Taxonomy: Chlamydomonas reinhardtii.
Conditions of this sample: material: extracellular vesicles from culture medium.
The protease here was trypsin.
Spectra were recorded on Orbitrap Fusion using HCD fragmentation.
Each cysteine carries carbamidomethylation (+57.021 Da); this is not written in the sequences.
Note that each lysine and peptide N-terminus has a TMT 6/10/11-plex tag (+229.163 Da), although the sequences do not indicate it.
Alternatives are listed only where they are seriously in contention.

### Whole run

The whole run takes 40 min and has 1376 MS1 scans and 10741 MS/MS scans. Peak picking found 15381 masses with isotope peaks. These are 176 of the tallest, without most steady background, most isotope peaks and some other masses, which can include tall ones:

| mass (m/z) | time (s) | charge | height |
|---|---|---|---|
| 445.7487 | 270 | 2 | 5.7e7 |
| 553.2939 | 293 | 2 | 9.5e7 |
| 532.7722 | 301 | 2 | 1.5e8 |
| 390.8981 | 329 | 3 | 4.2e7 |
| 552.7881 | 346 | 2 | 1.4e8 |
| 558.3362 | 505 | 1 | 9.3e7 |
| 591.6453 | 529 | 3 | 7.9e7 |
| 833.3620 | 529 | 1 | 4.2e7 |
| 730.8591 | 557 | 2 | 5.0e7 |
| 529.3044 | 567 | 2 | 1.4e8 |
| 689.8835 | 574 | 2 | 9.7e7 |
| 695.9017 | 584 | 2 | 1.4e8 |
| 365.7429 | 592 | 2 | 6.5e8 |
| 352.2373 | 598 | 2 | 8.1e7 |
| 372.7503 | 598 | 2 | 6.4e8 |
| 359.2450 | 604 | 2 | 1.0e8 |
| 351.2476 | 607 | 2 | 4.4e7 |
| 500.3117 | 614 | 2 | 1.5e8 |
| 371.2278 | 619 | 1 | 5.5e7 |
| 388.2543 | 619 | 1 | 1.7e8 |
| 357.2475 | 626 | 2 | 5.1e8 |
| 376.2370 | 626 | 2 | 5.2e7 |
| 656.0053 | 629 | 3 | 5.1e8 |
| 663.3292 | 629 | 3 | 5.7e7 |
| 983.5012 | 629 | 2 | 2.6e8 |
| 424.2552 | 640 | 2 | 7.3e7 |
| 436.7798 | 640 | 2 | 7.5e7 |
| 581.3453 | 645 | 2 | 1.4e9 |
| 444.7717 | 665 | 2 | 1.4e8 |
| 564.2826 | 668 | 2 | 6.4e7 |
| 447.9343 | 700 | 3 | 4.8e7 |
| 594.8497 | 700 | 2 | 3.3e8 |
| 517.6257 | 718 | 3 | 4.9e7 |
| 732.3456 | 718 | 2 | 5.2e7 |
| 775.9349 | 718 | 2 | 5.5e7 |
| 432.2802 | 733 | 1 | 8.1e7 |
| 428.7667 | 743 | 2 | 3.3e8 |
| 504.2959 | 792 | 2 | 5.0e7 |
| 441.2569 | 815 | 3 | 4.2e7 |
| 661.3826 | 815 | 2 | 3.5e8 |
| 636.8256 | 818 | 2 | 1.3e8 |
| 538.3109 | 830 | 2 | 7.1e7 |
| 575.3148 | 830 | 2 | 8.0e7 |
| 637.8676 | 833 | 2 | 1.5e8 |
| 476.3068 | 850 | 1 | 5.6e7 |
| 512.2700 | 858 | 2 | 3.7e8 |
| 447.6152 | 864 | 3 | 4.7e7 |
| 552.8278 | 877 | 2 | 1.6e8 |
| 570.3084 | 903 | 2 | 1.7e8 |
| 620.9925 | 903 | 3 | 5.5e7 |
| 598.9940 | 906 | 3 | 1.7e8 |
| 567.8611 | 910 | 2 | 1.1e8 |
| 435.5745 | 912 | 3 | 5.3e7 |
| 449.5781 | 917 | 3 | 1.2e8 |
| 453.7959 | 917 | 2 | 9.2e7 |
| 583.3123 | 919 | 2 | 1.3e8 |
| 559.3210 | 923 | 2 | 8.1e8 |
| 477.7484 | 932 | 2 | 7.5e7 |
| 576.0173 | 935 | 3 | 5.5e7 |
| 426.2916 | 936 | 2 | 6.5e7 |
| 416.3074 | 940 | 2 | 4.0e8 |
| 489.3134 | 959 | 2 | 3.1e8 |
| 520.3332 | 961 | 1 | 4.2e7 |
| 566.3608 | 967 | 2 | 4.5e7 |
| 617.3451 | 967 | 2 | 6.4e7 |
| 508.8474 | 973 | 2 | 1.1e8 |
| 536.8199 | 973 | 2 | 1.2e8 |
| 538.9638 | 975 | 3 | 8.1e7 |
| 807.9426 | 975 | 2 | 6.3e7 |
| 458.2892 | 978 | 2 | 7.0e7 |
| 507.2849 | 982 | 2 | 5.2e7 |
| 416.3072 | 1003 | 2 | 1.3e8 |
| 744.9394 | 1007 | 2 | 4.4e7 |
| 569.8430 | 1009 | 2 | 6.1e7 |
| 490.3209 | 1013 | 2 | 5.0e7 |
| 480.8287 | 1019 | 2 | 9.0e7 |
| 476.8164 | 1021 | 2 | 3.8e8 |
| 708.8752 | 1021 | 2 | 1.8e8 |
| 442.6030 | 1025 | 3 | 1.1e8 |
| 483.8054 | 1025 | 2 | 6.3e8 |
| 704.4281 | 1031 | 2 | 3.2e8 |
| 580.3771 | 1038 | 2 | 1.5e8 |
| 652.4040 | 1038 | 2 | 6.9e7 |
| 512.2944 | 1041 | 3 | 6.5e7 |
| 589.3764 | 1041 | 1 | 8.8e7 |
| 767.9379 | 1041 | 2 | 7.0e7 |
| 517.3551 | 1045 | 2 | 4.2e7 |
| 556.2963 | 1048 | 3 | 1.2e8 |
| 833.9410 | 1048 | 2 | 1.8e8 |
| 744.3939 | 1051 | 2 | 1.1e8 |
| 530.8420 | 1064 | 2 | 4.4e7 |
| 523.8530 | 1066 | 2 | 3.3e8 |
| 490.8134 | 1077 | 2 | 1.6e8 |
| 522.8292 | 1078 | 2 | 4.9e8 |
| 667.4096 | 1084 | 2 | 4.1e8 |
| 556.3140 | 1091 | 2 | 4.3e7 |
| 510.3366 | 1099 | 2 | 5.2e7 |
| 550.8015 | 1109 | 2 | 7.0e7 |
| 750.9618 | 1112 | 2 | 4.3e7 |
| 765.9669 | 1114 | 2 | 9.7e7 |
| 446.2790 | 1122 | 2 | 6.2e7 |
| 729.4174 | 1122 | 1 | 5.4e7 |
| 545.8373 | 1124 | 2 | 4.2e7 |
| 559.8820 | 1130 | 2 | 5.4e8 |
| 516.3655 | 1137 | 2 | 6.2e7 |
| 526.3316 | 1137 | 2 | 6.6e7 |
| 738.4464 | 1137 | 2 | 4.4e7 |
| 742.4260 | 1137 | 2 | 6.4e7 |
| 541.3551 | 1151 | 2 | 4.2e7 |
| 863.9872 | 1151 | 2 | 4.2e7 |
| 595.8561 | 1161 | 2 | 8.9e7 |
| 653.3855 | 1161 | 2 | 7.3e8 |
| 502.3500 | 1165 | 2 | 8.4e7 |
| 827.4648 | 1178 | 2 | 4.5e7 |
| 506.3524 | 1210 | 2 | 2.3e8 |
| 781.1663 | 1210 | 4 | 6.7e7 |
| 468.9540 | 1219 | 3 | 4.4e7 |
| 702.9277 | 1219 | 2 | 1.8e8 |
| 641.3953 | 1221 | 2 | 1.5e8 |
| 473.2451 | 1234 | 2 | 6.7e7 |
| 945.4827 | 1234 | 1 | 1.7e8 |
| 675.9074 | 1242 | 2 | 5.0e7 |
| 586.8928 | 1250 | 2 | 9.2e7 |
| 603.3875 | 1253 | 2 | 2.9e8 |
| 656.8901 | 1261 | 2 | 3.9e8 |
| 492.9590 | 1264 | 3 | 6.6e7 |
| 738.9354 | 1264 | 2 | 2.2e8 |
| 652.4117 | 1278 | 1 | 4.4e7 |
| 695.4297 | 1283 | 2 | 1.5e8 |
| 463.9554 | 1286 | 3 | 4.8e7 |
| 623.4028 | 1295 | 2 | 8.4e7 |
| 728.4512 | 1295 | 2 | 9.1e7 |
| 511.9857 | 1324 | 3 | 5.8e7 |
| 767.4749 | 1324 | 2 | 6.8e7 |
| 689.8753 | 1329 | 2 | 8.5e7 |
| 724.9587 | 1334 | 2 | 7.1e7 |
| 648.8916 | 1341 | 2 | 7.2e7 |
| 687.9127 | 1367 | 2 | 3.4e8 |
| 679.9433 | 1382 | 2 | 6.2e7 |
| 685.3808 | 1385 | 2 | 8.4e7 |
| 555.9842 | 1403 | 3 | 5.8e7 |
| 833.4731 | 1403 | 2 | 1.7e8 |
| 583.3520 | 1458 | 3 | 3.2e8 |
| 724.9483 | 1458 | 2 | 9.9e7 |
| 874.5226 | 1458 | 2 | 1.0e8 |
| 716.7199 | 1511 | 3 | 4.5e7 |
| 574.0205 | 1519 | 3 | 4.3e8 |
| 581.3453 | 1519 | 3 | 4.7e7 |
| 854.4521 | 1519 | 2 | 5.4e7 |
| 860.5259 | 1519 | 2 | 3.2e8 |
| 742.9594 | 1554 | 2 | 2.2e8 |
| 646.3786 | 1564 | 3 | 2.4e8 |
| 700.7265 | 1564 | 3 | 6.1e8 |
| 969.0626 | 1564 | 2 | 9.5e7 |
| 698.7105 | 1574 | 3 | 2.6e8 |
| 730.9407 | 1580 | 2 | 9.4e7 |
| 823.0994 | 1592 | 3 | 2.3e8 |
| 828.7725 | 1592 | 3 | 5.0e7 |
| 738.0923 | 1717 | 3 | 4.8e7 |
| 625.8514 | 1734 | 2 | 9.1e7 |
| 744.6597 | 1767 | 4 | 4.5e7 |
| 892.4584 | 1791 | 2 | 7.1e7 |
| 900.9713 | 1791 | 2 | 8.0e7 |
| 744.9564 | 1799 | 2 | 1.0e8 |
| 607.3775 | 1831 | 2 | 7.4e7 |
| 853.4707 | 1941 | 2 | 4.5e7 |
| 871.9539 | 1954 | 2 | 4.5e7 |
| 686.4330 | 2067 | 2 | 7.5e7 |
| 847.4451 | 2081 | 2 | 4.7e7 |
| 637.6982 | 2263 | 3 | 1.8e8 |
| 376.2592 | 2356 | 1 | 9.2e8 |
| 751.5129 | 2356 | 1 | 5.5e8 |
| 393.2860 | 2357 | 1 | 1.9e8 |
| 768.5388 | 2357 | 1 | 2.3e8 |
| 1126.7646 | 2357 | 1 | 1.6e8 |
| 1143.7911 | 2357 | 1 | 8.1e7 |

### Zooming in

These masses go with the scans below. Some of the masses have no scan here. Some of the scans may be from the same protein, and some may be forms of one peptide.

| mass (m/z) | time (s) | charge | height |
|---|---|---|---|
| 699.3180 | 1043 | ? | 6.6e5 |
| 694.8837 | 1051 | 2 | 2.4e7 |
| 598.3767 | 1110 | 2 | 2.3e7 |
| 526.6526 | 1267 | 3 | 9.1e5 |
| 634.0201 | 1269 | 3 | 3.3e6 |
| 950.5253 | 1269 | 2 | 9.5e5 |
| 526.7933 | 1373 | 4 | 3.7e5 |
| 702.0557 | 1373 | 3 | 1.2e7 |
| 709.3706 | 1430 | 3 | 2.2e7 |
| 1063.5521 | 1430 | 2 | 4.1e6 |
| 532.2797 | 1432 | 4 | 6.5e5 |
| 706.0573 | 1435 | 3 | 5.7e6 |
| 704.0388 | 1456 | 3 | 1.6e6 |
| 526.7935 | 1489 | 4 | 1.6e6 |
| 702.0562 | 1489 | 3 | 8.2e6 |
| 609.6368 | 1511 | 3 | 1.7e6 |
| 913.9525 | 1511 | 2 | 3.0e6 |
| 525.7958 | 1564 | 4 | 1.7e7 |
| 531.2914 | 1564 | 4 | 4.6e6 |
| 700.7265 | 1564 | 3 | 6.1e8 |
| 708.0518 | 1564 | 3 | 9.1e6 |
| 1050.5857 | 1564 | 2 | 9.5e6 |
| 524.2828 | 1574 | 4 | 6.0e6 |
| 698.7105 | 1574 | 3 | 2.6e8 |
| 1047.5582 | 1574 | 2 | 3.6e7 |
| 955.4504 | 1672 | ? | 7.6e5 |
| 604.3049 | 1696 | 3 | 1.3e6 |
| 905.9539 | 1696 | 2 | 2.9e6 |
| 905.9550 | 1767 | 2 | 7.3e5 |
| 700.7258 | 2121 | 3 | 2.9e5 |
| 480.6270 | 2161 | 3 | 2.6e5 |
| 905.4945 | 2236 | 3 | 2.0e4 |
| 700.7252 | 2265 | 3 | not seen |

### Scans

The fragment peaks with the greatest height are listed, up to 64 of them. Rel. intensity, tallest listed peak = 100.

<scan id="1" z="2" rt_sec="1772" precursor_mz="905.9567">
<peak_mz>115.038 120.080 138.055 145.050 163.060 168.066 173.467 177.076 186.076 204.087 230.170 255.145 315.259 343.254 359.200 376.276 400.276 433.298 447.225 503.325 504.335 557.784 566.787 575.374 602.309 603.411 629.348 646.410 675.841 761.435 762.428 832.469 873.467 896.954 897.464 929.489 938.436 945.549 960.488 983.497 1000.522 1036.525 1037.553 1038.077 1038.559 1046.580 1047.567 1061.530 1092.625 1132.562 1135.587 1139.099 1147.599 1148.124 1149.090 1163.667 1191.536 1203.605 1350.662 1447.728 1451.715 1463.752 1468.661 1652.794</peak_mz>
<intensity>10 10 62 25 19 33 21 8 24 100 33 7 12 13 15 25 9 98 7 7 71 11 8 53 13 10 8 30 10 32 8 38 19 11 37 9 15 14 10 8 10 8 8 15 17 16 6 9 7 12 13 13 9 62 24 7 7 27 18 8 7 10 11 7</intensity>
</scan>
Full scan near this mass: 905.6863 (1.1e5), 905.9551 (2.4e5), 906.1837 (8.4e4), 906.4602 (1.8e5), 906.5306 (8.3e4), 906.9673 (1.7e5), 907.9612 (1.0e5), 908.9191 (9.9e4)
Marked peaks: {"y3": 359.200, "y8": 938.436, "y13": 1468.661, "b1": 343.254, "b2": 400.276, "b6": 873.467, "b7": 1036.525, "b8": 1135.587, "y2-NH3": 255.145, "a1": 315.259, "p-H2O²⁺": 896.954, "cleaved tag": 230.170}
Candidate: LGWTADYVMAN(+0.98)SPR, 60%
Source protein: Pherophorin domain-containing protein (CHLRE_09g396100v5, A0A2K3DD77), if the peptide is right

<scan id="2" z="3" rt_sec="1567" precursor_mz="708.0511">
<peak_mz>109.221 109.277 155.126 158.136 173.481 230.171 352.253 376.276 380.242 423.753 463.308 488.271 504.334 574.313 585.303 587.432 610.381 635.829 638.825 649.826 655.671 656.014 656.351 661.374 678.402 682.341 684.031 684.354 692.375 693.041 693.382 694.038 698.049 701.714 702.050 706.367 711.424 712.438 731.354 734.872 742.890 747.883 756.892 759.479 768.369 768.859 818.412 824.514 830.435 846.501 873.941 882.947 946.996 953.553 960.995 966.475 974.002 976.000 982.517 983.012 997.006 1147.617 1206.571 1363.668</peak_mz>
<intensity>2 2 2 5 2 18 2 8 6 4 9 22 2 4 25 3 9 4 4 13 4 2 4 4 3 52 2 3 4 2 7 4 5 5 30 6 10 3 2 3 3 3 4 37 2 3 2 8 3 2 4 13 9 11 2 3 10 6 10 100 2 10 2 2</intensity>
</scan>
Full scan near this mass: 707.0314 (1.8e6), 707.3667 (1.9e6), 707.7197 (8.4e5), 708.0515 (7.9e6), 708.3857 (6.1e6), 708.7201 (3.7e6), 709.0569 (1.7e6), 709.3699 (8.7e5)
Marked peaks: {"y1": 376.276, "y2": 463.308, "y3": 610.381, "y4": 711.424, "y5": 824.514, "y6": 953.553, "y8²⁺": 638.825, "y9": 1363.668, "y9²⁺": 682.341, "y11²⁺": 768.369, "b1": 587.432, "b3": 759.479, "b3²⁺": 380.242, "b4": 846.501, "b4²⁺": 423.753, "b6²⁺": 585.303, "b7²⁺": 649.826, "b8²⁺": 706.367, "b9²⁺": 756.892, "b10²⁺": 830.435, "b11²⁺": 873.941, "b9-H2O²⁺": 747.883, "p-H2O³⁺": 702.050, "cleaved tag": 230.171}
Candidate: KGDSWDELTFSK with a sodium ion in place of a proton (+21.982 Da); the site is not settled, 90%
Source protein: Pherophorin domain-containing protein (CHLRE_09g396100v5, A0A2K3DD77)

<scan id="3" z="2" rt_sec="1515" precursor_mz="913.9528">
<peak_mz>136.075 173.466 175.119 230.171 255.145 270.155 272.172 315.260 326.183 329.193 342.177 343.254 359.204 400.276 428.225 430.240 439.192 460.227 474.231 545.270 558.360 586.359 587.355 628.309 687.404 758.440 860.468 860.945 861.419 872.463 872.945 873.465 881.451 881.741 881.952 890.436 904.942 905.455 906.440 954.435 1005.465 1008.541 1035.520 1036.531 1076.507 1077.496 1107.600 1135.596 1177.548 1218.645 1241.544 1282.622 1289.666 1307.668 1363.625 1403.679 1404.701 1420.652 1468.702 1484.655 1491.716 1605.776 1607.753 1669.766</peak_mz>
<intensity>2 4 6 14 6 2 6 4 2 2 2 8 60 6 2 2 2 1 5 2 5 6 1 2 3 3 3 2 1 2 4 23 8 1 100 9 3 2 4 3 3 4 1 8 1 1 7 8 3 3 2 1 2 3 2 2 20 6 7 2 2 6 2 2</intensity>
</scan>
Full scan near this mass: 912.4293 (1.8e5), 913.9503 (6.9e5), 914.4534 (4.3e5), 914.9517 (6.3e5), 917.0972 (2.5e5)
Marked peaks: {"y1": 175.119, "y2": 272.172, "y3": 359.204, "y4": 474.231, "y5": 545.270, "y8": 954.435, "y11": 1241.544, "y13": 1484.655, "b1": 343.254, "b2": 400.276, "b3": 586.359, "b4": 687.404, "b5": 758.440, "b6": 873.465, "b7": 1036.531, "b8": 1135.596, "b11": 1468.702, "y2-NH3": 255.145, "y3-NH3": 342.177, "y6-CH4SO": 628.309, "y8-CH4SO": 890.436, "y9-CH4SO": 1005.465, "y10-CH4SO": 1076.507, "y11-CH4SO": 1177.548, "y12-CH4SO": 1363.625, "y13-CH4SO": 1420.652, "b10-CH4SO": 1289.666, "b11-CH4SO": 1404.701, "a1": 315.260, "a3": 558.360, "a7": 1008.541, "a8": 1107.600, "p-CH4SO²⁺": 881.952, "p-H2O²⁺": 904.942, "imm Y": 136.075, "cleaved tag": 230.171}
Candidate: LGWTADYVM(+15.99)AN(+0.98)SPR, 99%
Source protein: Pherophorin domain-containing protein (CHLRE_09g396100v5, A0A2K3DD77)

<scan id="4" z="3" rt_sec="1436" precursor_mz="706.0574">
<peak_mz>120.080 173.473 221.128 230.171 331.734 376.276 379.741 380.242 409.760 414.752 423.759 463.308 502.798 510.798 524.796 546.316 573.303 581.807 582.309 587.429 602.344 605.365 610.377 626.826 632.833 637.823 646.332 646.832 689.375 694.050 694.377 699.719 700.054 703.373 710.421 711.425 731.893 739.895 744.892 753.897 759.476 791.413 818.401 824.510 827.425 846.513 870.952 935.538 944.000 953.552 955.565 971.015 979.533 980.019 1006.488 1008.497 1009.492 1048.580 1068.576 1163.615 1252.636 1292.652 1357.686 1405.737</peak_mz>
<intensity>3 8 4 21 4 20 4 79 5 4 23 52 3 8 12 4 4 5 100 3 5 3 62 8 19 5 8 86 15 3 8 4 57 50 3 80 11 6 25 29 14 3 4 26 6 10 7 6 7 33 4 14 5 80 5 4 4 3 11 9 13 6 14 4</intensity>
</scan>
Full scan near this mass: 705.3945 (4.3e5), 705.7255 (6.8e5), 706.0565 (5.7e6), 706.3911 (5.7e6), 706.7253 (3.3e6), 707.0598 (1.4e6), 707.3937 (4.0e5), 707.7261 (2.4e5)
Relative to scan 2, this peptide measures about 5.98 Da lighter. Shared peaks include that scan's b4, b4²⁺, y1, y2, y3, y4, y5 and y6. Moved by the same mass, divided by the ion's charge: that scan's b6²⁺ to 582.309, b7²⁺ to 646.832, b8²⁺ to 703.373, b9²⁺ to 753.897, b11²⁺ to 870.952.
Marked peaks: {"y1": 376.276, "y2": 463.308, "y3": 610.377, "y4": 711.425, "y5": 824.510, "y6": 953.552, "y7": 1068.576, "y9": 1357.686, "b1": 587.429, "b3": 759.476, "b3²⁺": 380.242, "b4": 846.513, "b4²⁺": 423.759, "b5": 1048.580, "b5²⁺": 524.796, "b6": 1163.615, "b6²⁺": 582.309, "b7": 1292.652, "b7²⁺": 646.832, "b8": 1405.737, "b8²⁺": 703.373, "b9²⁺": 753.897, "b10²⁺": 827.425, "b11²⁺": 870.952, "y6-H2O": 935.538, "y8-H2O": 1252.636, "y8-H2O²⁺": 626.826, "b4-H2O²⁺": 414.752, "b6-H2O²⁺": 573.303, "b7-H2O²⁺": 637.823, "b9-H2O²⁺": 744.892, "p-H2O³⁺": 700.054, "imm F": 120.080, "cleaved tag": 230.171}
Candidate: KGDSW(+15.99)DELTFSK, 90%
Source protein: Pherophorin domain-containing protein (CHLRE_09g396100v5, A0A2K3DD77)

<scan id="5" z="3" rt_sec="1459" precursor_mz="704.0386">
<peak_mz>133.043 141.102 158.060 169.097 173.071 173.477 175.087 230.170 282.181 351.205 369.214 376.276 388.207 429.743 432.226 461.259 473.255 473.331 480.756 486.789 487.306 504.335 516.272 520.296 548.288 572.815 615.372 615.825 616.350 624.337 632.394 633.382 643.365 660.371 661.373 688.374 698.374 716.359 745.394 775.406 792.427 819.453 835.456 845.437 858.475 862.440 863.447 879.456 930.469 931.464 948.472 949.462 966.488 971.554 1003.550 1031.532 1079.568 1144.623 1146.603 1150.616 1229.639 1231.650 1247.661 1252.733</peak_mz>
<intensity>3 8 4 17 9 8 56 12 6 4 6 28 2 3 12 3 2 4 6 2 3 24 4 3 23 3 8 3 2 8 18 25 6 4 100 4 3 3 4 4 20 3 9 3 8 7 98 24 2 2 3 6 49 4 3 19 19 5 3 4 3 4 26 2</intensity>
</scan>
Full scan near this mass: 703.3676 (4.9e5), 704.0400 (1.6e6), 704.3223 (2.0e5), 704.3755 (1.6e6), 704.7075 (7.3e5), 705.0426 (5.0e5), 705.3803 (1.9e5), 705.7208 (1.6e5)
Marked peaks: {"y1": 376.276, "y2": 504.335, "y3": 632.394, "y4": 792.427, "y5": 879.456, "y6": 966.488, "y7": 1079.568, "y8": 1150.616, "y9": 1247.661, "y9²⁺": 624.337, "b3": 461.259, "b4": 548.288, "b5": 661.373, "b6": 863.447, "b8": 1031.532, "b9": 1144.623, "b10": 1231.650, "y2-NH3": 487.306, "y3-NH3": 615.372, "y4-NH3": 775.406, "y4-NH3²⁺": 388.207, "y6-H2O": 948.472, "y6-NH3": 949.462, "y9-NH3²⁺": 615.825, "b5-H2O": 643.365, "b6-H2O": 845.437, "a4": 520.296, "a5": 633.382, "a6": 835.456, "PA-CO internal": 141.102, "PA internal": 169.097, "PAL internal": 282.181, "PALS internal": 369.214, "imm C(cam)": 133.043, "cleaved tag": 230.170}
Candidate: GSSSLW(+15.99)PALSSCQQK, 90%
Source protein: Pherophorin domain-containing protein (CHLRE_09g396100v5, A0A2K3DD77)

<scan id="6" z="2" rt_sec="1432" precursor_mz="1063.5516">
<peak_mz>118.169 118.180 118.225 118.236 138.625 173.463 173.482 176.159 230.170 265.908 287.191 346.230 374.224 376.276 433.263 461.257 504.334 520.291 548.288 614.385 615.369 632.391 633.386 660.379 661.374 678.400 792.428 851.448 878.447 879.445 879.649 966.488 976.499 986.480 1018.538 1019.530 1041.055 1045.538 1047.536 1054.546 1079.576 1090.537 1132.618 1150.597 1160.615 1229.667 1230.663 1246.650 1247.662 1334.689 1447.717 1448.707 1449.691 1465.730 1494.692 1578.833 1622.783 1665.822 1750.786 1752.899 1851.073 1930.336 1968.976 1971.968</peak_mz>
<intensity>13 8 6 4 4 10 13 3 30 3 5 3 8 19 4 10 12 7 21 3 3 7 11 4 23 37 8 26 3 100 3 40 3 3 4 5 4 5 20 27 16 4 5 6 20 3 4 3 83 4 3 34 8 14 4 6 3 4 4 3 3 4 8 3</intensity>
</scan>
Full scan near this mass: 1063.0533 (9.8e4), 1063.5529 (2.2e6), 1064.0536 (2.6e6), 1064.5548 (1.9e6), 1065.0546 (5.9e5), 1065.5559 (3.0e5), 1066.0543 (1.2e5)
Compared with scan 5, this peptide measures about 15.99 Da heavier. The peaks in common include scan 5's b5, y1, y2, y3, y4, y6, y7 and y8. Moved by the same mass: that scan's b6 to 879.445, b8 to 1047.536, b9 to 1160.615, b10 to 1247.662.
Marked peaks: {"y1": 376.276, "y2": 504.334, "y3": 632.391, "y4": 792.428, "y6": 966.488, "y7": 1079.576, "y8": 1150.597, "y10": 1465.730, "y11": 1578.833, "y12": 1665.822, "y13": 1752.899, "b1": 287.191, "b2": 374.224, "b3": 461.257, "b4": 548.288, "b5": 661.374, "b6": 879.445, "b7": 976.499, "b8": 1047.536, "b9": 1160.615, "b10": 1247.662, "b11": 1334.689, "b12": 1494.692, "b13": 1622.783, "y3-H2O": 614.385, "y3-NH3": 615.369, "y8-H2O": 1132.618, "y9-H2O": 1229.667, "y10-H2O": 1447.717, "y10-NH3": 1448.707, "a2": 346.230, "a3": 433.263, "a4": 520.291, "a6": 851.448, "p-H2O²⁺": 1054.546, "cleaved tag": 230.170}
Candidate: GSSSLW(+31.99)PALSSCQQK, 90%
Source protein: Pherophorin domain-containing protein (CHLRE_09g396100v5, A0A2K3DD77)

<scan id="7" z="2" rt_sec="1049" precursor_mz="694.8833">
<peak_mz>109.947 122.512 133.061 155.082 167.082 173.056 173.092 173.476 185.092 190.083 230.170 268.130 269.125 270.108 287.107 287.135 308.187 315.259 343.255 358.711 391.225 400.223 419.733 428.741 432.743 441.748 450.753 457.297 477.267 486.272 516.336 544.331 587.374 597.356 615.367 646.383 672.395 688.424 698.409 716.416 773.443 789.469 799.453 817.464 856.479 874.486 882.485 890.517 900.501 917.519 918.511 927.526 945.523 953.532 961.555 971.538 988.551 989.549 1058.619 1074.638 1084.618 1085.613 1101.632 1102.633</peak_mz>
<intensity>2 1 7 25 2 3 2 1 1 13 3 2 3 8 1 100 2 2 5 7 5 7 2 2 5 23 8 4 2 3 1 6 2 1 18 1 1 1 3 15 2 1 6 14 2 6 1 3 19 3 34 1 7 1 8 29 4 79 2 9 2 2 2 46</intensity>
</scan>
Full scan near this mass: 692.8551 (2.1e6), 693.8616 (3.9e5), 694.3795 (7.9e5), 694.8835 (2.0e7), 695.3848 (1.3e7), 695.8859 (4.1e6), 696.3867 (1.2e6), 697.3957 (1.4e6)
Marked peaks: {"y1": 133.061, "y2": 190.083, "y3": 287.135, "y4": 400.223, "b1": 343.255, "b2": 457.297, "b3": 544.331, "b4": 615.367, "b5": 716.416, "b6": 817.464, "b7": 918.511, "b8": 989.549, "b9": 1102.633, "y2-NH3": 173.056, "y3-H2O": 269.125, "y3-NH3": 270.108, "b4-H2O": 597.356, "b5-H2O": 698.409, "b6-H2O": 799.453, "b7-H2O": 900.501, "b8-H2O": 971.538, "b9-H2O": 1084.618, "b9-NH3": 1085.613, "a1": 315.259, "a3": 516.336, "a4": 587.374, "a5": 688.424, "a6": 789.469, "a7": 890.517, "a8": 961.555, "a9": 1074.638, "PG internal": 155.082, "AT internal": 173.092, "cleaved tag": 230.170}
Candidate: INSATTTALPGN, 99%
Source protein: Pherophorin domain-containing protein (CHLRE_09g396100v5, A0A2K3DD77)

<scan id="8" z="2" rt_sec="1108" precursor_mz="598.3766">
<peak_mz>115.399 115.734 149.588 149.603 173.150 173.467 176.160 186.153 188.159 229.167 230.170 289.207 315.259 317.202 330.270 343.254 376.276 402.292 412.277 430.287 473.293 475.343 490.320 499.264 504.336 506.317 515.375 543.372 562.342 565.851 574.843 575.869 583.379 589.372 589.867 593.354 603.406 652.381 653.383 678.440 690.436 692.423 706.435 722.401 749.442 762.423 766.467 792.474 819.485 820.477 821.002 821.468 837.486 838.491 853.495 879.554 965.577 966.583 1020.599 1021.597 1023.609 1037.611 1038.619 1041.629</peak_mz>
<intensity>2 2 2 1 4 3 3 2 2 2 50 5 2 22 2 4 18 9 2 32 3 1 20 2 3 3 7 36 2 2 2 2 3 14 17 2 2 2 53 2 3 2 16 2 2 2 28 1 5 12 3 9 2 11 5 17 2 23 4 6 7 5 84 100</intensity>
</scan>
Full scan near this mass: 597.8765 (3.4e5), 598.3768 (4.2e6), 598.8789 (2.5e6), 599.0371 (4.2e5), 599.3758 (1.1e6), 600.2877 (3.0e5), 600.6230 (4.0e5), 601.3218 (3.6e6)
Marked peaks: {"y1": 376.276, "y3": 504.336, "y4": 603.406, "y5": 690.436, "y6": 853.495, "b1": 343.254, "b2": 506.317, "b3": 593.354, "b4": 692.423, "b5": 749.442, "b6": 820.477, "y2-NH3": 430.287, "a1": 315.259, "p-H2O²⁺": 589.372, "p-NH3²⁺": 589.867, "cleaved tag": 230.170}
Candidate: LYSVGAK, 98%
Source protein: Pherophorin domain-containing protein (CHLRE_09g396100v5, A0A2K3DD77)

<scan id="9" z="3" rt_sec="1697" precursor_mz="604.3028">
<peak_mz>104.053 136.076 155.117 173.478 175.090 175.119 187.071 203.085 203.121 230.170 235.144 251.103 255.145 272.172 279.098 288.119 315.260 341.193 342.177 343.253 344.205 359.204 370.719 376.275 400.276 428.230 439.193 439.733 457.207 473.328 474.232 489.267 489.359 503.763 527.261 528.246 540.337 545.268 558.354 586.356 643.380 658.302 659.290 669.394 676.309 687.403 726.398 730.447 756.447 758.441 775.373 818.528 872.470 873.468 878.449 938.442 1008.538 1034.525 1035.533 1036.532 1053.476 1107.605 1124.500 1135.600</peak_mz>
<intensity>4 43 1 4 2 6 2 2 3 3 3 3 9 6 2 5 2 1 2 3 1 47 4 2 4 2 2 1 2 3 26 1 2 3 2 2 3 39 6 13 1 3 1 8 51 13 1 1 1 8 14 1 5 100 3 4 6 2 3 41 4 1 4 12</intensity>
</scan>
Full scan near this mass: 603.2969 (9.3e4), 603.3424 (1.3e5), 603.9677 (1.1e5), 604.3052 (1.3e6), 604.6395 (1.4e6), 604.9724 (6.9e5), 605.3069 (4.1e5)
Against scan 3, this peptide measures about 16.00 Da lighter. Shared peaks include that scan's b6, b7, b8, y1, y2, y3, y4 and y5. Moved by the same mass: that scan's y8 to 938.442.
Marked peaks: {"y1": 175.119, "y2": 272.172, "y3": 359.204, "y4": 474.232, "y5": 545.268, "y6": 676.309, "y7": 775.373, "y8": 938.442, "y9": 1053.476, "y10": 1124.500, "b1": 343.253, "b2": 400.276, "b3": 586.356, "b4": 687.403, "b5": 758.441, "b6": 873.468, "b7": 1036.532, "b8": 1135.600, "y2-NH3": 255.145, "y3-H2O": 341.193, "y3-NH3": 342.177, "y4-NH3": 457.207, "y5-H2O": 527.261, "y5-NH3": 528.246, "y6-H2O": 658.302, "b4-H2O": 669.394, "a1": 315.260, "a5": 730.447, "a7": 1008.538, "a8": 1107.605, "MA-CO internal": 175.090, "AD internal": 187.071, "MA internal": 203.085, "DY-CO internal": 251.103, "DY internal": 279.098, "TAD internal": 288.119, "imm M": 104.053, "imm Y": 136.076, "cleaved tag": 230.170}
Candidate: LGWTADYVMAN(+0.98)SPR, 99%
Source protein: Pherophorin domain-containing protein (CHLRE_09g396100v5, A0A2K3DD77)

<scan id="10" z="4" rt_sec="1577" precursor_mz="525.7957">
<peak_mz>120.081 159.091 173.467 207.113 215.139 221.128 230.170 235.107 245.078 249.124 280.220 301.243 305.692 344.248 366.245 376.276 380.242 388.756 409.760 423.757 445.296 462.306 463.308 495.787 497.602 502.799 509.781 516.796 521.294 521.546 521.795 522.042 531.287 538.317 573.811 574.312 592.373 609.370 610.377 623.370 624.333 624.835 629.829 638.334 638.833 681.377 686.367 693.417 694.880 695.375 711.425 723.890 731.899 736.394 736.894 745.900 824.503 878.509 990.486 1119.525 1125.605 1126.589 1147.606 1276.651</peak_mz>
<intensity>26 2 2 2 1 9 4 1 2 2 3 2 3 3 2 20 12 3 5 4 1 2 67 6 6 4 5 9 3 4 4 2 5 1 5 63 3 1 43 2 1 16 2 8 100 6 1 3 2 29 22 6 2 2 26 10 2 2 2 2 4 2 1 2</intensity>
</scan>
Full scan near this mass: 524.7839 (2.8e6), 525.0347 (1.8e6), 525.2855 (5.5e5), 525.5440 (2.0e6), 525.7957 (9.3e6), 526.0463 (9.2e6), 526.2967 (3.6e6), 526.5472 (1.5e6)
Relative to scan 4, this peptide measures about 16.00 Da lighter. Shared peaks include scan 4's b3²⁺, b4²⁺, y1, y2, y3, y4 and y5. Shifted by that mass, divided by the ion's charge: that scan's b5²⁺ to 516.796, b6 to 1147.606, b6²⁺ to 574.312, b7 to 1276.651, b7²⁺ to 638.833.
Marked peaks: {"y1": 376.276, "y2": 463.308, "y3": 610.377, "y3²⁺": 305.692, "y4": 711.425, "y5": 824.503, "b3²⁺": 380.242, "b4²⁺": 423.757, "b5²⁺": 516.796, "b6": 1147.606, "b6²⁺": 574.312, "b7": 1276.651, "b7²⁺": 638.833, "b8²⁺": 695.375, "b9²⁺": 745.900, "y2-H2O": 445.296, "y4-H2O": 693.417, "b7-H2O²⁺": 629.829, "b8-H2O²⁺": 686.367, "b9-H2O²⁺": 736.894, "p-H2O⁴⁺": 521.294, "FS-CO internal": 207.113, "LT internal": 215.139, "TF-CO internal": 221.128, "FS internal": 235.107, "DE internal": 245.078, "TF internal": 249.124, "imm F": 120.081, "imm W": 159.091, "cleaved tag": 230.170, "p-H2O⁴⁺+i": 521.546, "p-H2O⁴⁺+2i": 521.795, "p-H2O⁴⁺+3i": 522.042}
Candidate: KGDSWDELTFSK, 99%
Source protein: Pherophorin domain-containing protein (CHLRE_09g396100v5, A0A2K3DD77)

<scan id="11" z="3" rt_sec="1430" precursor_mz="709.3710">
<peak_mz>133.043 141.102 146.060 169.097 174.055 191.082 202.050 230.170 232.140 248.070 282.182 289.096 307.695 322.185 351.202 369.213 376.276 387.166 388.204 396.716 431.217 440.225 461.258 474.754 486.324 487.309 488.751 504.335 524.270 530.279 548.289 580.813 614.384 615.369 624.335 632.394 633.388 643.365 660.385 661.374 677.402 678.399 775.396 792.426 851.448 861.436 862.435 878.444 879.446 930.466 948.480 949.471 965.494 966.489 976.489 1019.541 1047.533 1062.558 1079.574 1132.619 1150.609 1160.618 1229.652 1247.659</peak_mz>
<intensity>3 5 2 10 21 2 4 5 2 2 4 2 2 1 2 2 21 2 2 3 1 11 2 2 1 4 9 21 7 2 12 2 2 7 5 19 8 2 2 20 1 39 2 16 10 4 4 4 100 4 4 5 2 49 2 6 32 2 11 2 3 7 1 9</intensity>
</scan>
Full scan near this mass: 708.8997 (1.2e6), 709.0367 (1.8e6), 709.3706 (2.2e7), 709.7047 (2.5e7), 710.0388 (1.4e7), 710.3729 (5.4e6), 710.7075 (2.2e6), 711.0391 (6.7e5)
The same neutral mass as scan 6, at another charge and at about the same time. Recurring here: that scan's b10, y1, y2, y3, y4, y6, y7 and y8.
Marked peaks: {"y1": 376.276, "y2": 504.335, "y3": 632.394, "y4": 792.426, "y4²⁺": 396.716, "y6": 966.489, "y7": 1079.574, "y8": 1150.609, "y9²⁺": 624.335, "b3": 461.258, "b4": 548.289, "b5": 661.374, "b6": 879.446, "b7": 976.489, "b8": 1047.533, "b9": 1160.618, "b10": 1247.659, "y2-H2O": 486.324, "y2-NH3": 487.309, "y3-H2O": 614.384, "y3-NH3": 615.369, "y4-NH3": 775.396, "y4-NH3²⁺": 388.204, "y5-NH3": 862.435, "y6-H2O": 948.480, "y6-NH3": 949.471, "b4-H2O": 530.279, "b5-H2O": 643.365, "b6-H2O": 861.436, "a6": 851.448, "a8": 1019.541, "a9": 1132.619, "PA-CO internal": 141.102, "PA internal": 169.097, "SC internal": 248.070, "PAL internal": 282.182, "CQ internal": 289.096, "PALS internal": 369.213, "W(+31.99)PA internal": 387.166, "imm C(cam)": 133.043, "cleaved tag": 230.170}
Candidate: GSSSLW(+31.99)PALSSCQQK, 90%
Source protein: Pherophorin domain-containing protein (CHLRE_09g396100v5, A0A2K3DD77)

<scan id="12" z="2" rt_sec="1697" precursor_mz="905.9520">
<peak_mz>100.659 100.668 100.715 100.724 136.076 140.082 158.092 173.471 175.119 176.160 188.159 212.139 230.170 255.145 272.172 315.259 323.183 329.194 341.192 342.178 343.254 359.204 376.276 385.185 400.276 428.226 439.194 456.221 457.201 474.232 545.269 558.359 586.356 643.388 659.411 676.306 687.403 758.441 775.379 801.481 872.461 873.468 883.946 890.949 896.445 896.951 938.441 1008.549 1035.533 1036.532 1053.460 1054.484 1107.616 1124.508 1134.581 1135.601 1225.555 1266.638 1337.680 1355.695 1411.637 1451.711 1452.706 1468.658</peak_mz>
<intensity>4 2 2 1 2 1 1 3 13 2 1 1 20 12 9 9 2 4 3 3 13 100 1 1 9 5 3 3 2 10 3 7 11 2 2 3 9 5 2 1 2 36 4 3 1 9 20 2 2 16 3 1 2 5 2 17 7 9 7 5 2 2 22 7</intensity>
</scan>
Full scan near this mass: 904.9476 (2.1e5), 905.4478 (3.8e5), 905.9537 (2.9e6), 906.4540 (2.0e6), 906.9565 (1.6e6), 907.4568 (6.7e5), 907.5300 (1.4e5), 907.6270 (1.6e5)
Same neutral mass as scan 9, in a different charge state and at about the same time. The peaks in common include scan 9's y3, y4, y5, y6, y7, y8, y9 and y10.
Marked peaks: {"y1": 175.119, "y2": 272.172, "y3": 359.204, "y4": 474.232, "y5": 545.269, "y6": 676.306, "y7": 775.379, "y8": 938.441, "y9": 1053.460, "y10": 1124.508, "y11": 1225.555, "y12": 1411.637, "y13": 1468.658, "b1": 343.254, "b2": 400.276, "b3": 586.356, "b4": 687.403, "b5": 758.441, "b6": 873.468, "b7": 1036.532, "b8": 1135.601, "b9": 1266.638, "b10": 1337.680, "b11": 1452.706, "y1-NH3": 158.092, "y2-NH3": 255.145, "y3-H2O": 341.192, "y3-NH3": 342.178, "y4-H2O": 456.221, "y4-NH3": 457.201, "a1": 315.259, "a3": 558.359, "a4": 659.411, "p-H2O²⁺": 896.951, "imm Y": 136.076, "cleaved tag": 230.170}
Candidate: LGWTADYVMAN(+0.98)SPR, 99%
Source protein: Pherophorin domain-containing protein (CHLRE_09g396100v5, A0A2K3DD77)

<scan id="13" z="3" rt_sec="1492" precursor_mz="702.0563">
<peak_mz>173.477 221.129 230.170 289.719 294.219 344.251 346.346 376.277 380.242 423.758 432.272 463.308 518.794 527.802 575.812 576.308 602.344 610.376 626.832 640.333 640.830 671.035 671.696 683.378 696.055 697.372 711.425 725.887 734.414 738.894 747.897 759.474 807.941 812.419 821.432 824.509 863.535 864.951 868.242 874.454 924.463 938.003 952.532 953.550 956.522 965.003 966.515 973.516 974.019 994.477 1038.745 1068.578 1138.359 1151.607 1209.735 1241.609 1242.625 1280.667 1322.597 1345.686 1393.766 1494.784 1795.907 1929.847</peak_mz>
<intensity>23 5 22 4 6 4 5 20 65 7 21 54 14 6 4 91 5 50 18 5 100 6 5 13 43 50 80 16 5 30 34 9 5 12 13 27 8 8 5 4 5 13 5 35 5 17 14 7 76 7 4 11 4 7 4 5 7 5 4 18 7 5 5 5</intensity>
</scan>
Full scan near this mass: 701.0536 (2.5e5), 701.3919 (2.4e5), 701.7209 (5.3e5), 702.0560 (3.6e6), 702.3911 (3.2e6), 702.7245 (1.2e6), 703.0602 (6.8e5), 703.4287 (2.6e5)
Against scan 10, this peptide measures about 3.99 Da heavier. Recurring here: that scan's b3²⁺, b4²⁺, y1, y2, y3, y4 and y5. Moved by the same mass, divided by the ion's charge: that scan's b5²⁺ to 518.794, b6 to 1151.607, b6²⁺ to 576.308, b7²⁺ to 640.830, b8²⁺ to 697.372.
Marked peaks: {"y1": 376.277, "y2": 463.308, "y3": 610.376, "y4": 711.425, "y5": 824.509, "y6": 953.550, "y7": 1068.578, "y9": 1345.686, "b1²⁺": 294.219, "b3": 759.474, "b3²⁺": 380.242, "b4²⁺": 423.758, "b5²⁺": 518.794, "b6": 1151.607, "b6²⁺": 576.308, "b7²⁺": 640.830, "b8²⁺": 697.372, "b9": 1494.784, "b9²⁺": 747.897, "b10²⁺": 821.432, "b11²⁺": 864.951, "b9-H2O²⁺": 738.894, "b10-H2O²⁺": 812.419, "p-H2O³⁺": 696.055, "cleaved tag": 230.170}
Candidate: KGDSW(+3.99)DELTFSK, 90%
Source protein: Pherophorin domain-containing protein (CHLRE_09g396100v5, A0A2K3DD77)

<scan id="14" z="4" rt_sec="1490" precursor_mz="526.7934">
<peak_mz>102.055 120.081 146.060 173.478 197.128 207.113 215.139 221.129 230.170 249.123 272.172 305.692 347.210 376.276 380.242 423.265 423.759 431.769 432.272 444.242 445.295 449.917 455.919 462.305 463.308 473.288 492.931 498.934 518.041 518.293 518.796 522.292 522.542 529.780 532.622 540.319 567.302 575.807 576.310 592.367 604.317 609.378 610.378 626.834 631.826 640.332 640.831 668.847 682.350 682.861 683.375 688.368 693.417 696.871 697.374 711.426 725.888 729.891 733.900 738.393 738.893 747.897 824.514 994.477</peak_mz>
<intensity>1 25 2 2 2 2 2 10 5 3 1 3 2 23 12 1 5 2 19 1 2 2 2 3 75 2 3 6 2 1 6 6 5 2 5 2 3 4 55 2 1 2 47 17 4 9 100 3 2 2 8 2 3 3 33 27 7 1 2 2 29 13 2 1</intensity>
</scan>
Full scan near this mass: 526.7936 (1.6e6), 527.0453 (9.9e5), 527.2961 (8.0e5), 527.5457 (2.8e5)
The same neutral mass as scan 13, in a different charge state and at about the same time. The peaks in common include scan 13's b7²⁺, b8²⁺, b9²⁺, y1, y2, y3, y4 and y5.
Marked peaks: {"y1": 376.276, "y2": 463.308, "y3": 610.378, "y3²⁺": 305.692, "y4": 711.426, "y5": 824.514, "b3²⁺": 380.242, "b4²⁺": 423.759, "b5²⁺": 518.796, "b6²⁺": 576.310, "b7²⁺": 640.831, "b8²⁺": 697.374, "b9²⁺": 747.897, "y2-H2O": 445.295, "y3-H2O": 592.367, "y4-H2O": 693.417, "y4-H2O²⁺": 347.210, "b6-H2O²⁺": 567.302, "b7-H2O²⁺": 631.826, "b8-H2O²⁺": 688.368, "b9-H2O²⁺": 738.893, "p-H2O⁴⁺": 522.292, "p-NH3⁴⁺": 522.542, "LT-H2O internal": 197.128, "LT internal": 215.139, "TF-CO internal": 221.129, "TF internal": 249.123, "imm E": 102.055, "imm F": 120.081, "cleaved tag": 230.170}
Candidate: KGDSW(+3.99)DELTFSK, 90%
Source protein: Pherophorin domain-containing protein (CHLRE_09g396100v5, A0A2K3DD77)

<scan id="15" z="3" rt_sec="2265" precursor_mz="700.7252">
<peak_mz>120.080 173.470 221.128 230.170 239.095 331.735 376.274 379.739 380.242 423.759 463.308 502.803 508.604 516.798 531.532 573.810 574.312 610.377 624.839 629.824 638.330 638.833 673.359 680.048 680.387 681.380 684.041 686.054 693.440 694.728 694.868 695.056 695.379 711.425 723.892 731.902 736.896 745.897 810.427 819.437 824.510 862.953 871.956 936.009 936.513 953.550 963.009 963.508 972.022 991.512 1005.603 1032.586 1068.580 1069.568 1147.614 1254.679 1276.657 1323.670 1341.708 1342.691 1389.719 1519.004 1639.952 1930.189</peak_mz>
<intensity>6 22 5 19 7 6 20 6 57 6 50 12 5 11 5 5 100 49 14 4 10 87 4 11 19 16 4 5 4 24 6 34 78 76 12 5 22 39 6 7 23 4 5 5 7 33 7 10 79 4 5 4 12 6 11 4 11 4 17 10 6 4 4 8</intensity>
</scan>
Same neutral mass as scan 10, in a different charge state, but 11 min later. The peaks in common include that scan's b7²⁺, b8²⁺, b9²⁺, y1, y2, y3, y4 and y5.
Marked peaks: {"y1": 376.274, "y2": 463.308, "y3": 610.377, "y4": 711.425, "y5": 824.510, "y6": 953.550, "y7": 1068.580, "b3²⁺": 380.242, "b4²⁺": 423.759, "b5": 1032.586, "b5²⁺": 516.798, "b6": 1147.614, "b6²⁺": 574.312, "b7": 1276.657, "b7²⁺": 638.833, "b8²⁺": 695.379, "b9²⁺": 745.897, "b10²⁺": 819.437, "b11²⁺": 862.953, "y9-H2O": 1323.670, "b7-H2O²⁺": 629.824, "b9-H2O²⁺": 736.896, "b10-H2O²⁺": 810.427, "p-H2O³⁺": 694.728, "p-NH3³⁺": 695.056, "imm F": 120.080, "cleaved tag": 230.170}
Candidate: KGDSWDELTFSK, 99%
Source protein: Pherophorin domain-containing protein (CHLRE_09g396100v5, A0A2K3DD77)

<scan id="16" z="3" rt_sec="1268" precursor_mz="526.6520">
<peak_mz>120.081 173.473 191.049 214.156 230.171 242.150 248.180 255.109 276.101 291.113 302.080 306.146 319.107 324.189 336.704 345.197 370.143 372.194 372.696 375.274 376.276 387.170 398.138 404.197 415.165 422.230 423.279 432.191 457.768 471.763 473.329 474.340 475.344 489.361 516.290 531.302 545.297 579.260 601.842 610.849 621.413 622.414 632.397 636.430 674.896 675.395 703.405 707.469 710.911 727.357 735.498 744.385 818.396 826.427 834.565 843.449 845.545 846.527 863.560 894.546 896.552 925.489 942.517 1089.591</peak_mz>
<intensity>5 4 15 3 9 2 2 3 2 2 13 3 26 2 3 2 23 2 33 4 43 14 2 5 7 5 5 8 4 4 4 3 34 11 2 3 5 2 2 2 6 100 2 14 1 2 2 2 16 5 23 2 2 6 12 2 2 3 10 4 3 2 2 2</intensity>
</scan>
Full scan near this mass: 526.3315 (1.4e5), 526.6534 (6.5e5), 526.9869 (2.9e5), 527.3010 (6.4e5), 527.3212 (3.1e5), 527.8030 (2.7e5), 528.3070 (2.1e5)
Marked peaks: {"y1": 376.276, "y2": 489.361, "y3": 636.430, "y4": 735.498, "y5": 834.565, "b4": 744.385, "b4²⁺": 372.696, "b5": 843.449, "b5²⁺": 422.230, "b6": 942.517, "b6²⁺": 471.763, "b7": 1089.591, "b7²⁺": 545.297, "b8²⁺": 601.842, "y7-NH3²⁺": 531.302, "b2-NH3²⁺": 242.150, "b4-NH3": 727.357, "b5-NH3": 826.427, "b6-NH3": 925.489, "imm F": 120.081, "cleaved tag": 230.171}
Candidate: NREDVVFLK, 99%
Source protein: Oxysterol binding protein (CHLRE_09g392750v5, A0A2K3DDE3)

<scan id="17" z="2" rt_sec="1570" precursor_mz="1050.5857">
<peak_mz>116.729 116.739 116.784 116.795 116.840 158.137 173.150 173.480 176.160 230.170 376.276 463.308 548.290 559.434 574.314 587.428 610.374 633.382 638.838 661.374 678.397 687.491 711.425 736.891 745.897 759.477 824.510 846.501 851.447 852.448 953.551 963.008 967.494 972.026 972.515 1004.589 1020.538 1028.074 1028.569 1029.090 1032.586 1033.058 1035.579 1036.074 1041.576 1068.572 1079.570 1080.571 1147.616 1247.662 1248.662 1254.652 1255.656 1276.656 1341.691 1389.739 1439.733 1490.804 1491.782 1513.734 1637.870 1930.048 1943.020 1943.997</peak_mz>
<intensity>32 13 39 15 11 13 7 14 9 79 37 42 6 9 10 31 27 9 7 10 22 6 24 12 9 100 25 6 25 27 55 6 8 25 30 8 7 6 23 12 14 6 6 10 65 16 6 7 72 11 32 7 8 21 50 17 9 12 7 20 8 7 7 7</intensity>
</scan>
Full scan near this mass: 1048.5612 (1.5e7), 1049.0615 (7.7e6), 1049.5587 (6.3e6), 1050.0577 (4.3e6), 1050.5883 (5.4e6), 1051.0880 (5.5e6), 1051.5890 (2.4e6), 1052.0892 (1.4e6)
Same neutral mass as scan 15, at another charge, but 12 min earlier. The peaks in common include that scan's b9²⁺, y1, y2, y3, y4, y5, y6 and y7.
Marked peaks: {"y1": 376.276, "y2": 463.308, "y3": 610.374, "y4": 711.425, "y5": 824.510, "y6": 953.551, "y7": 1068.572, "y8": 1254.652, "y9": 1341.691, "y11": 1513.734, "b1": 587.428, "b3": 759.477, "b4": 846.501, "b5": 1032.586, "b6": 1147.616, "b6²⁺": 574.314, "b7": 1276.656, "b7²⁺": 638.838, "b8": 1389.739, "b9": 1490.804, "b9²⁺": 745.897, "b10": 1637.870, "b9-H2O²⁺": 736.891, "a1": 559.434, "a5": 1004.589, "a7": 1248.662, "p-H2O²⁺": 1041.576, "cleaved tag": 230.170, "y8+i": 1255.656}
Candidate: KGDSWDELTFSK, 99%
Source protein: Pherophorin domain-containing protein (CHLRE_09g396100v5, A0A2K3DD77)

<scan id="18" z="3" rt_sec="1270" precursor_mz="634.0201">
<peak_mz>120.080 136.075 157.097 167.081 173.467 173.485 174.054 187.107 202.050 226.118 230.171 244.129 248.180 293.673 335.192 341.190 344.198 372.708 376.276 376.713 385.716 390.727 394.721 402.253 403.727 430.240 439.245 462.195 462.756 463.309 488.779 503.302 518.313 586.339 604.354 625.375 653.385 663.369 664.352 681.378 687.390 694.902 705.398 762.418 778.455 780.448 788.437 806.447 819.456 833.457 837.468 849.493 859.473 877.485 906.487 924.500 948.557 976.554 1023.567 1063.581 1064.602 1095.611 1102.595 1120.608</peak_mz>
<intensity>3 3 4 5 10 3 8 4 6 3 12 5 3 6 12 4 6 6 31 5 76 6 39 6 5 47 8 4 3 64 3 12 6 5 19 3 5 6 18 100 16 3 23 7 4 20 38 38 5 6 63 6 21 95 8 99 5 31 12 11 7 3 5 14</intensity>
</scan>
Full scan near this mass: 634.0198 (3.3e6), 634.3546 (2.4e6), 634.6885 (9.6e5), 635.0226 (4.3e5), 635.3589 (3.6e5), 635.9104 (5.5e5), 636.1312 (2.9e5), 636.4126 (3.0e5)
Marked peaks: {"y1": 376.276, "y2": 463.309, "y3": 681.378, "y3²⁺": 341.190, "y4": 780.448, "y4²⁺": 390.727, "y5": 837.468, "y6": 924.500, "y6²⁺": 462.756, "y7": 1023.567, "b2": 402.253, "b3": 503.302, "b4": 604.354, "b5": 705.398, "b6": 806.447, "b7": 877.485, "b8": 976.554, "b9": 1063.581, "b10": 1120.608, "y3-H2O": 663.369, "y3-NH3": 664.352, "y5-H2O": 819.456, "y6-H2O": 906.487, "b4-H2O": 586.339, "b5-H2O": 687.390, "b6-H2O": 788.437, "b7-H2O": 859.473, "b10-H2O": 1102.595, "a6": 778.455, "a7": 849.493, "a8": 948.557, "GV internal": 157.097, "VS internal": 187.107, "VSG-H2O internal": 226.118, "VSG internal": 244.129, "cleaved tag": 230.171}
Candidate: TATTTTAVSGVW(+31.99)SK, 90%
Source protein: Pherophorin domain-containing protein (CHLRE_09g396100v5, A0A2K3DD77)

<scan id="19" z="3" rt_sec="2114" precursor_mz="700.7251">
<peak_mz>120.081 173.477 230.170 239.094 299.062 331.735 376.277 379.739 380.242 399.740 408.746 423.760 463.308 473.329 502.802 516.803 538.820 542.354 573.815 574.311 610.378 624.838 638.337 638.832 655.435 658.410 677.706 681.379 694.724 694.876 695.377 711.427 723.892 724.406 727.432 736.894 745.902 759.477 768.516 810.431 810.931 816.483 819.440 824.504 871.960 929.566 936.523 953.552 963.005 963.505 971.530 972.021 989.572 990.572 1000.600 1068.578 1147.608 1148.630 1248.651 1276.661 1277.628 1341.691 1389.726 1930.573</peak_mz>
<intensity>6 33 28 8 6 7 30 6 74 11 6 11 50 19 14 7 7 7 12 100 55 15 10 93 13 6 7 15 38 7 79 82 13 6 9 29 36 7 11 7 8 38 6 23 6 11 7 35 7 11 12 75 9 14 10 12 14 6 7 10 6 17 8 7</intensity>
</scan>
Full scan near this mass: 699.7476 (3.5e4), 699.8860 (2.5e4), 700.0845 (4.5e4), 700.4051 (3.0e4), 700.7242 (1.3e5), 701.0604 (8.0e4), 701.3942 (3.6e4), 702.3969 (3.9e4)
The same neutral mass as scan 10, at another charge, but 9 min later. Recurring here: scan 10's b7²⁺, b8²⁺, b9²⁺, y1, y2, y3, y4 and y5.
Marked peaks: {"y1": 376.277, "y2": 463.308, "y3": 610.378, "y4": 711.427, "y5": 824.504, "y6": 953.552, "y7": 1068.578, "y9": 1341.691, "b3": 759.477, "b3²⁺": 380.242, "b4²⁺": 423.760, "b5²⁺": 516.803, "b6": 1147.608, "b6²⁺": 574.311, "b7": 1276.661, "b7²⁺": 638.832, "b8": 1389.726, "b8²⁺": 695.377, "b9²⁺": 745.902, "b10²⁺": 819.440, "y6-NH3": 936.523, "b9-H2O²⁺": 736.894, "b10-H2O²⁺": 810.431, "b10-NH3²⁺": 810.931, "p-H2O³⁺": 694.724, "imm F": 120.081, "cleaved tag": 230.170}
Candidate: KGDSWDELTFSK, 99%
Source protein: Pherophorin domain-containing protein (CHLRE_09g396100v5, A0A2K3DD77)

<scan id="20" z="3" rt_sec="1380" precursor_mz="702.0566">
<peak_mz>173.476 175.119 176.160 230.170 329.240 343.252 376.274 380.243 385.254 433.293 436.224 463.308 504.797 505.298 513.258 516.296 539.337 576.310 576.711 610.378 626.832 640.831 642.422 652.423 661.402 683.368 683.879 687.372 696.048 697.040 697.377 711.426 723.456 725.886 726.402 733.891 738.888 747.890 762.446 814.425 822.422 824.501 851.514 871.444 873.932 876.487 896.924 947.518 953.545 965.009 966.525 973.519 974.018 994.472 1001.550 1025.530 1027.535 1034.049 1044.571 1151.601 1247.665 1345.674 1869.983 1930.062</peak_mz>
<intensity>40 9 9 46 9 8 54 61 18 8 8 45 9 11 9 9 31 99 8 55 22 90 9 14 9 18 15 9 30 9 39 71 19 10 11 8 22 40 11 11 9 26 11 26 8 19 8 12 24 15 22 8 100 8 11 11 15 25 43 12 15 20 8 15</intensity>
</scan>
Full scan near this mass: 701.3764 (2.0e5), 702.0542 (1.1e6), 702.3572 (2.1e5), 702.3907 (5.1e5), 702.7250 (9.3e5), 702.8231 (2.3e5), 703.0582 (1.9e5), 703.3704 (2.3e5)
Same precursor as scan 13, but 2 min earlier. Shared peaks include that scan's b9²⁺, y1, y2, y3, y4, y5, y6 and y9.
Marked peaks: {"y1": 376.274, "y2": 463.308, "y3": 610.378, "y4": 711.426, "y5": 824.501, "y6": 953.545, "y9": 1345.674, "b3²⁺": 380.243, "b6": 1151.601, "b6²⁺": 576.310, "b7²⁺": 640.831, "b8²⁺": 697.377, "b9²⁺": 747.890, "b9-H2O²⁺": 738.888, "p-H2O³⁺": 696.048, "cleaved tag": 230.170}
Candidate: KGDSW(+3.99)DELTFSK, 85%
Source protein: Pherophorin domain-containing protein (CHLRE_09g396100v5, A0A2K3DD77)

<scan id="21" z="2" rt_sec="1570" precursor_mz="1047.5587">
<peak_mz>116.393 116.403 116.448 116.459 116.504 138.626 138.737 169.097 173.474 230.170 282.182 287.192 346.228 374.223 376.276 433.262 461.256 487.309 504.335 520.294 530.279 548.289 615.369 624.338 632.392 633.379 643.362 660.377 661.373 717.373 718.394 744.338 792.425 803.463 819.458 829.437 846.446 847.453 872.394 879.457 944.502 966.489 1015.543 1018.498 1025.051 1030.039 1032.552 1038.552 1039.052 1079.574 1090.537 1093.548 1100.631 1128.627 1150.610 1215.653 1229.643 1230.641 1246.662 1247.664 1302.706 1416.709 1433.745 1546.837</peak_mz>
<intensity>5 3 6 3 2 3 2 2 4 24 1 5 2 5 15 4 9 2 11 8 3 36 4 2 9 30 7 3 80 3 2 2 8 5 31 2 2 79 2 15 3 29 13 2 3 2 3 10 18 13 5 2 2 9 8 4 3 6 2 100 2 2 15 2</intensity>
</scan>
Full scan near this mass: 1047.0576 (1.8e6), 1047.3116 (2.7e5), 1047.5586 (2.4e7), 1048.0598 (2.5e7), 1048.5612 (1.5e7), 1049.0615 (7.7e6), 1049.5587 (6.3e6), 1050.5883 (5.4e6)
Against scan 5, the neutral mass is about 15.99 Da lighter. The peaks in common include scan 5's y3, y4, y5, y6, y7, y8, y9 and y9²⁺. Moved by the same mass: scan 5's b6 to 847.453, b8 to 1015.543, b9 to 1128.627, b10 to 1215.653.
Marked peaks: {"y1": 376.276, "y2": 504.335, "y3": 632.392, "y4": 792.425, "y5": 879.457, "y6": 966.489, "y7": 1079.574, "y8": 1150.610, "y9": 1247.664, "y9²⁺": 624.338, "y10": 1433.745, "y10²⁺": 717.373, "y11": 1546.837, "b1": 287.192, "b2": 374.223, "b3": 461.256, "b4": 548.289, "b5": 661.373, "b6": 847.453, "b7": 944.502, "b8": 1015.543, "b9": 1128.627, "b10": 1215.653, "y2-NH3": 487.309, "y3-NH3": 615.369, "y9-H2O": 1229.643, "y9-NH3": 1230.641, "y10-NH3": 1416.709, "b4-H2O": 530.279, "b5-H2O": 643.362, "b6-H2O": 829.437, "a2": 346.228, "a3": 433.262, "a4": 520.294, "a5": 633.379, "a6": 819.458, "a9": 1100.631, "p-H2O²⁺": 1038.552, "p-NH3²⁺": 1039.052, "PA internal": 169.097, "PAL internal": 282.182, "cleaved tag": 230.170}
Candidate: GSSSLWPALSSCQQK, 99%
Source protein: Pherophorin domain-containing protein (CHLRE_09g396100v5, A0A2K3DD77)

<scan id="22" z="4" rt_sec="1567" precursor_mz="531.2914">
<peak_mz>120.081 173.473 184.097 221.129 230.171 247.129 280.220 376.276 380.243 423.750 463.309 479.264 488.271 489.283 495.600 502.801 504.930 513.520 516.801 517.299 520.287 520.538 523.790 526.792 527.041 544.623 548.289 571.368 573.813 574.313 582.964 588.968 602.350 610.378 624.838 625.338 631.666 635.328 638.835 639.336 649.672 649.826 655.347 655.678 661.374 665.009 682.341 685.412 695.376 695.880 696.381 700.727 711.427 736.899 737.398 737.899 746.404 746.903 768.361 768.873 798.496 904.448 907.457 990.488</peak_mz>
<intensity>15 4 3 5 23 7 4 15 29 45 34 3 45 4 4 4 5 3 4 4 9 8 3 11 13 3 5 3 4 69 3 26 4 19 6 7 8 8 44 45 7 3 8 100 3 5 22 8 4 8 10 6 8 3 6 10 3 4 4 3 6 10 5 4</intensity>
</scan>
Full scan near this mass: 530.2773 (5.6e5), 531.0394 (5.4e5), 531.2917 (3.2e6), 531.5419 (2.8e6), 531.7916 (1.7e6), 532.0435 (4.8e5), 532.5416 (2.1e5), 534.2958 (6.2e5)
The same neutral mass as scan 2, in a different charge state and at about the same time. A modification may sit on another residue here, which would move the fragments between the two sites. Recurring here: that scan's b3²⁺, b7²⁺, y1, y2, y3, y4, y9²⁺ and y11²⁺.
Marked peaks: {"y1": 376.276, "y2": 463.309, "y3": 610.378, "y4": 711.427, "y6²⁺": 488.271, "y9²⁺": 682.341, "y11²⁺": 768.361, "b3²⁺": 380.243, "b5²⁺": 516.801, "b6²⁺": 574.313, "b7²⁺": 649.826, "y6-H2O²⁺": 479.264, "p-H2O⁴⁺": 526.792, "imm F": 120.081, "cleaved tag": 230.171, "b5²⁺+i": 517.299, "p-H2O⁴⁺+i": 527.041}
Candidate: KGDSWDELTFSK plus a sodium ion in place of a proton (+21.982 Da), site not determined, 90%
Source protein: Pherophorin domain-containing protein (CHLRE_09g396100v5, A0A2K3DD77)

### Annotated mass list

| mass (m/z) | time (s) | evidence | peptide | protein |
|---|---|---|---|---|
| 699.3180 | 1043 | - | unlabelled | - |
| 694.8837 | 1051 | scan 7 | INSATTTALPGN | Pherophorin domain-containing protein (A0A2K3DD77) |
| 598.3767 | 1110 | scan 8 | LYSVGAK | Pherophorin domain-containing protein (A0A2K3DD77) |
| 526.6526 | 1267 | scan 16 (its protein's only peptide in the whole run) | NREDVVFLK | Oxysterol binding protein (A0A2K3DDE3) (rests on one peptide) |
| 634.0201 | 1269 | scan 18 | TATTTTAVSGVW(+31.99)SK | Pherophorin domain-containing protein (A0A2K3DD77) |
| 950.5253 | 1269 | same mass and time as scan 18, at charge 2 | TATTTTAVSGVW(+31.99)SK | Pherophorin domain-containing protein (A0A2K3DD77) |
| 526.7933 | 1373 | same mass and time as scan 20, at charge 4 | KGDSW(+3.99)DELTFSK | Pherophorin domain-containing protein (A0A2K3DD77) |
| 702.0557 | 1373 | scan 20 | KGDSW(+3.99)DELTFSK | Pherophorin domain-containing protein (A0A2K3DD77) |
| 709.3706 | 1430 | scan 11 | GSSSLW(+31.99)PALSSCQQK | Pherophorin domain-containing protein (A0A2K3DD77) |
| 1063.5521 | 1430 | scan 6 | GSSSLW(+31.99)PALSSCQQK | Pherophorin domain-containing protein (A0A2K3DD77) |
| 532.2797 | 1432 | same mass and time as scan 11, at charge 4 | GSSSLW(+31.99)PALSSCQQK | Pherophorin domain-containing protein (A0A2K3DD77) |
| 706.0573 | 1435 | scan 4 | KGDSW(+15.99)DELTFSK | Pherophorin domain-containing protein (A0A2K3DD77) |
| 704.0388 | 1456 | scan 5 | GSSSLW(+15.99)PALSSCQQK | Pherophorin domain-containing protein (A0A2K3DD77) |
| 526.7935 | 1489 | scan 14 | KGDSW(+3.99)DELTFSK | Pherophorin domain-containing protein (A0A2K3DD77) |
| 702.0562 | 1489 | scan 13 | KGDSW(+3.99)DELTFSK | Pherophorin domain-containing protein (A0A2K3DD77) |
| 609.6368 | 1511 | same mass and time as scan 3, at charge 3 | LGWTADYVM(+15.99)AN(+0.98)SPR | Pherophorin domain-containing protein (A0A2K3DD77) |
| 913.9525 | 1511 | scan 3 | LGWTADYVM(+15.99)AN(+0.98)SPR | Pherophorin domain-containing protein (A0A2K3DD77) |
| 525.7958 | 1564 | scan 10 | KGDSWDELTFSK | Pherophorin domain-containing protein (A0A2K3DD77) |
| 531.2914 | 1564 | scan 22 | KGDSWDELTFSK plus a sodium ion in place of a proton (+21.982 Da), site not determined | Pherophorin domain-containing protein (A0A2K3DD77) |
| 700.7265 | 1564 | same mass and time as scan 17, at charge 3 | KGDSWDELTFSK | Pherophorin domain-containing protein (A0A2K3DD77) |
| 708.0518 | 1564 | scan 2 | KGDSWDELTFSK + a sodium ion in place of a proton (+21.982 Da) (site open) | Pherophorin domain-containing protein (A0A2K3DD77) |
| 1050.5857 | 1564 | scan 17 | KGDSWDELTFSK | Pherophorin domain-containing protein (A0A2K3DD77) |
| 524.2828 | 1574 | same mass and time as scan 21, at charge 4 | GSSSLWPALSSCQQK | Pherophorin domain-containing protein (A0A2K3DD77) |
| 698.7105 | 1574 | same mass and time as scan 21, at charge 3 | GSSSLWPALSSCQQK | Pherophorin domain-containing protein (A0A2K3DD77) |
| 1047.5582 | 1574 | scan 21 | GSSSLWPALSSCQQK | Pherophorin domain-containing protein (A0A2K3DD77) |
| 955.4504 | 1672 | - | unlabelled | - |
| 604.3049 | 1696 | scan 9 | LGWTADYVMAN(+0.98)SPR | Pherophorin domain-containing protein (A0A2K3DD77) |
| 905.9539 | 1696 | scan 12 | LGWTADYVMAN(+0.98)SPR | Pherophorin domain-containing protein (A0A2K3DD77) |
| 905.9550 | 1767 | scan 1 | LGWTADYVMAN(+0.98)SPR (uncertain) | Pherophorin domain-containing protein (A0A2K3DD77), if the peptide is right |
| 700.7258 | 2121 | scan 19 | KGDSWDELTFSK | Pherophorin domain-containing protein (A0A2K3DD77) |
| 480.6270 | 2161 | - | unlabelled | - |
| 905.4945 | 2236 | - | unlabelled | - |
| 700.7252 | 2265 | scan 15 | KGDSWDELTFSK | Pherophorin domain-containing protein (A0A2K3DD77) |

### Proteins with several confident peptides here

- Scans 2, 3, 4, 5, 6, 7, 8, 9, 10, 11, 12, 13, 14, 15, 17, 18, 19, 20, 21 and 22: 6 peptides of Pherophorin domain-containing protein (CHLRE_09g396100v5, A0A2K3DD77). These scans cover residues 18-32, 40-51, 95-134 and 159-165 of its 175 residues. Scan 1 may belong here too.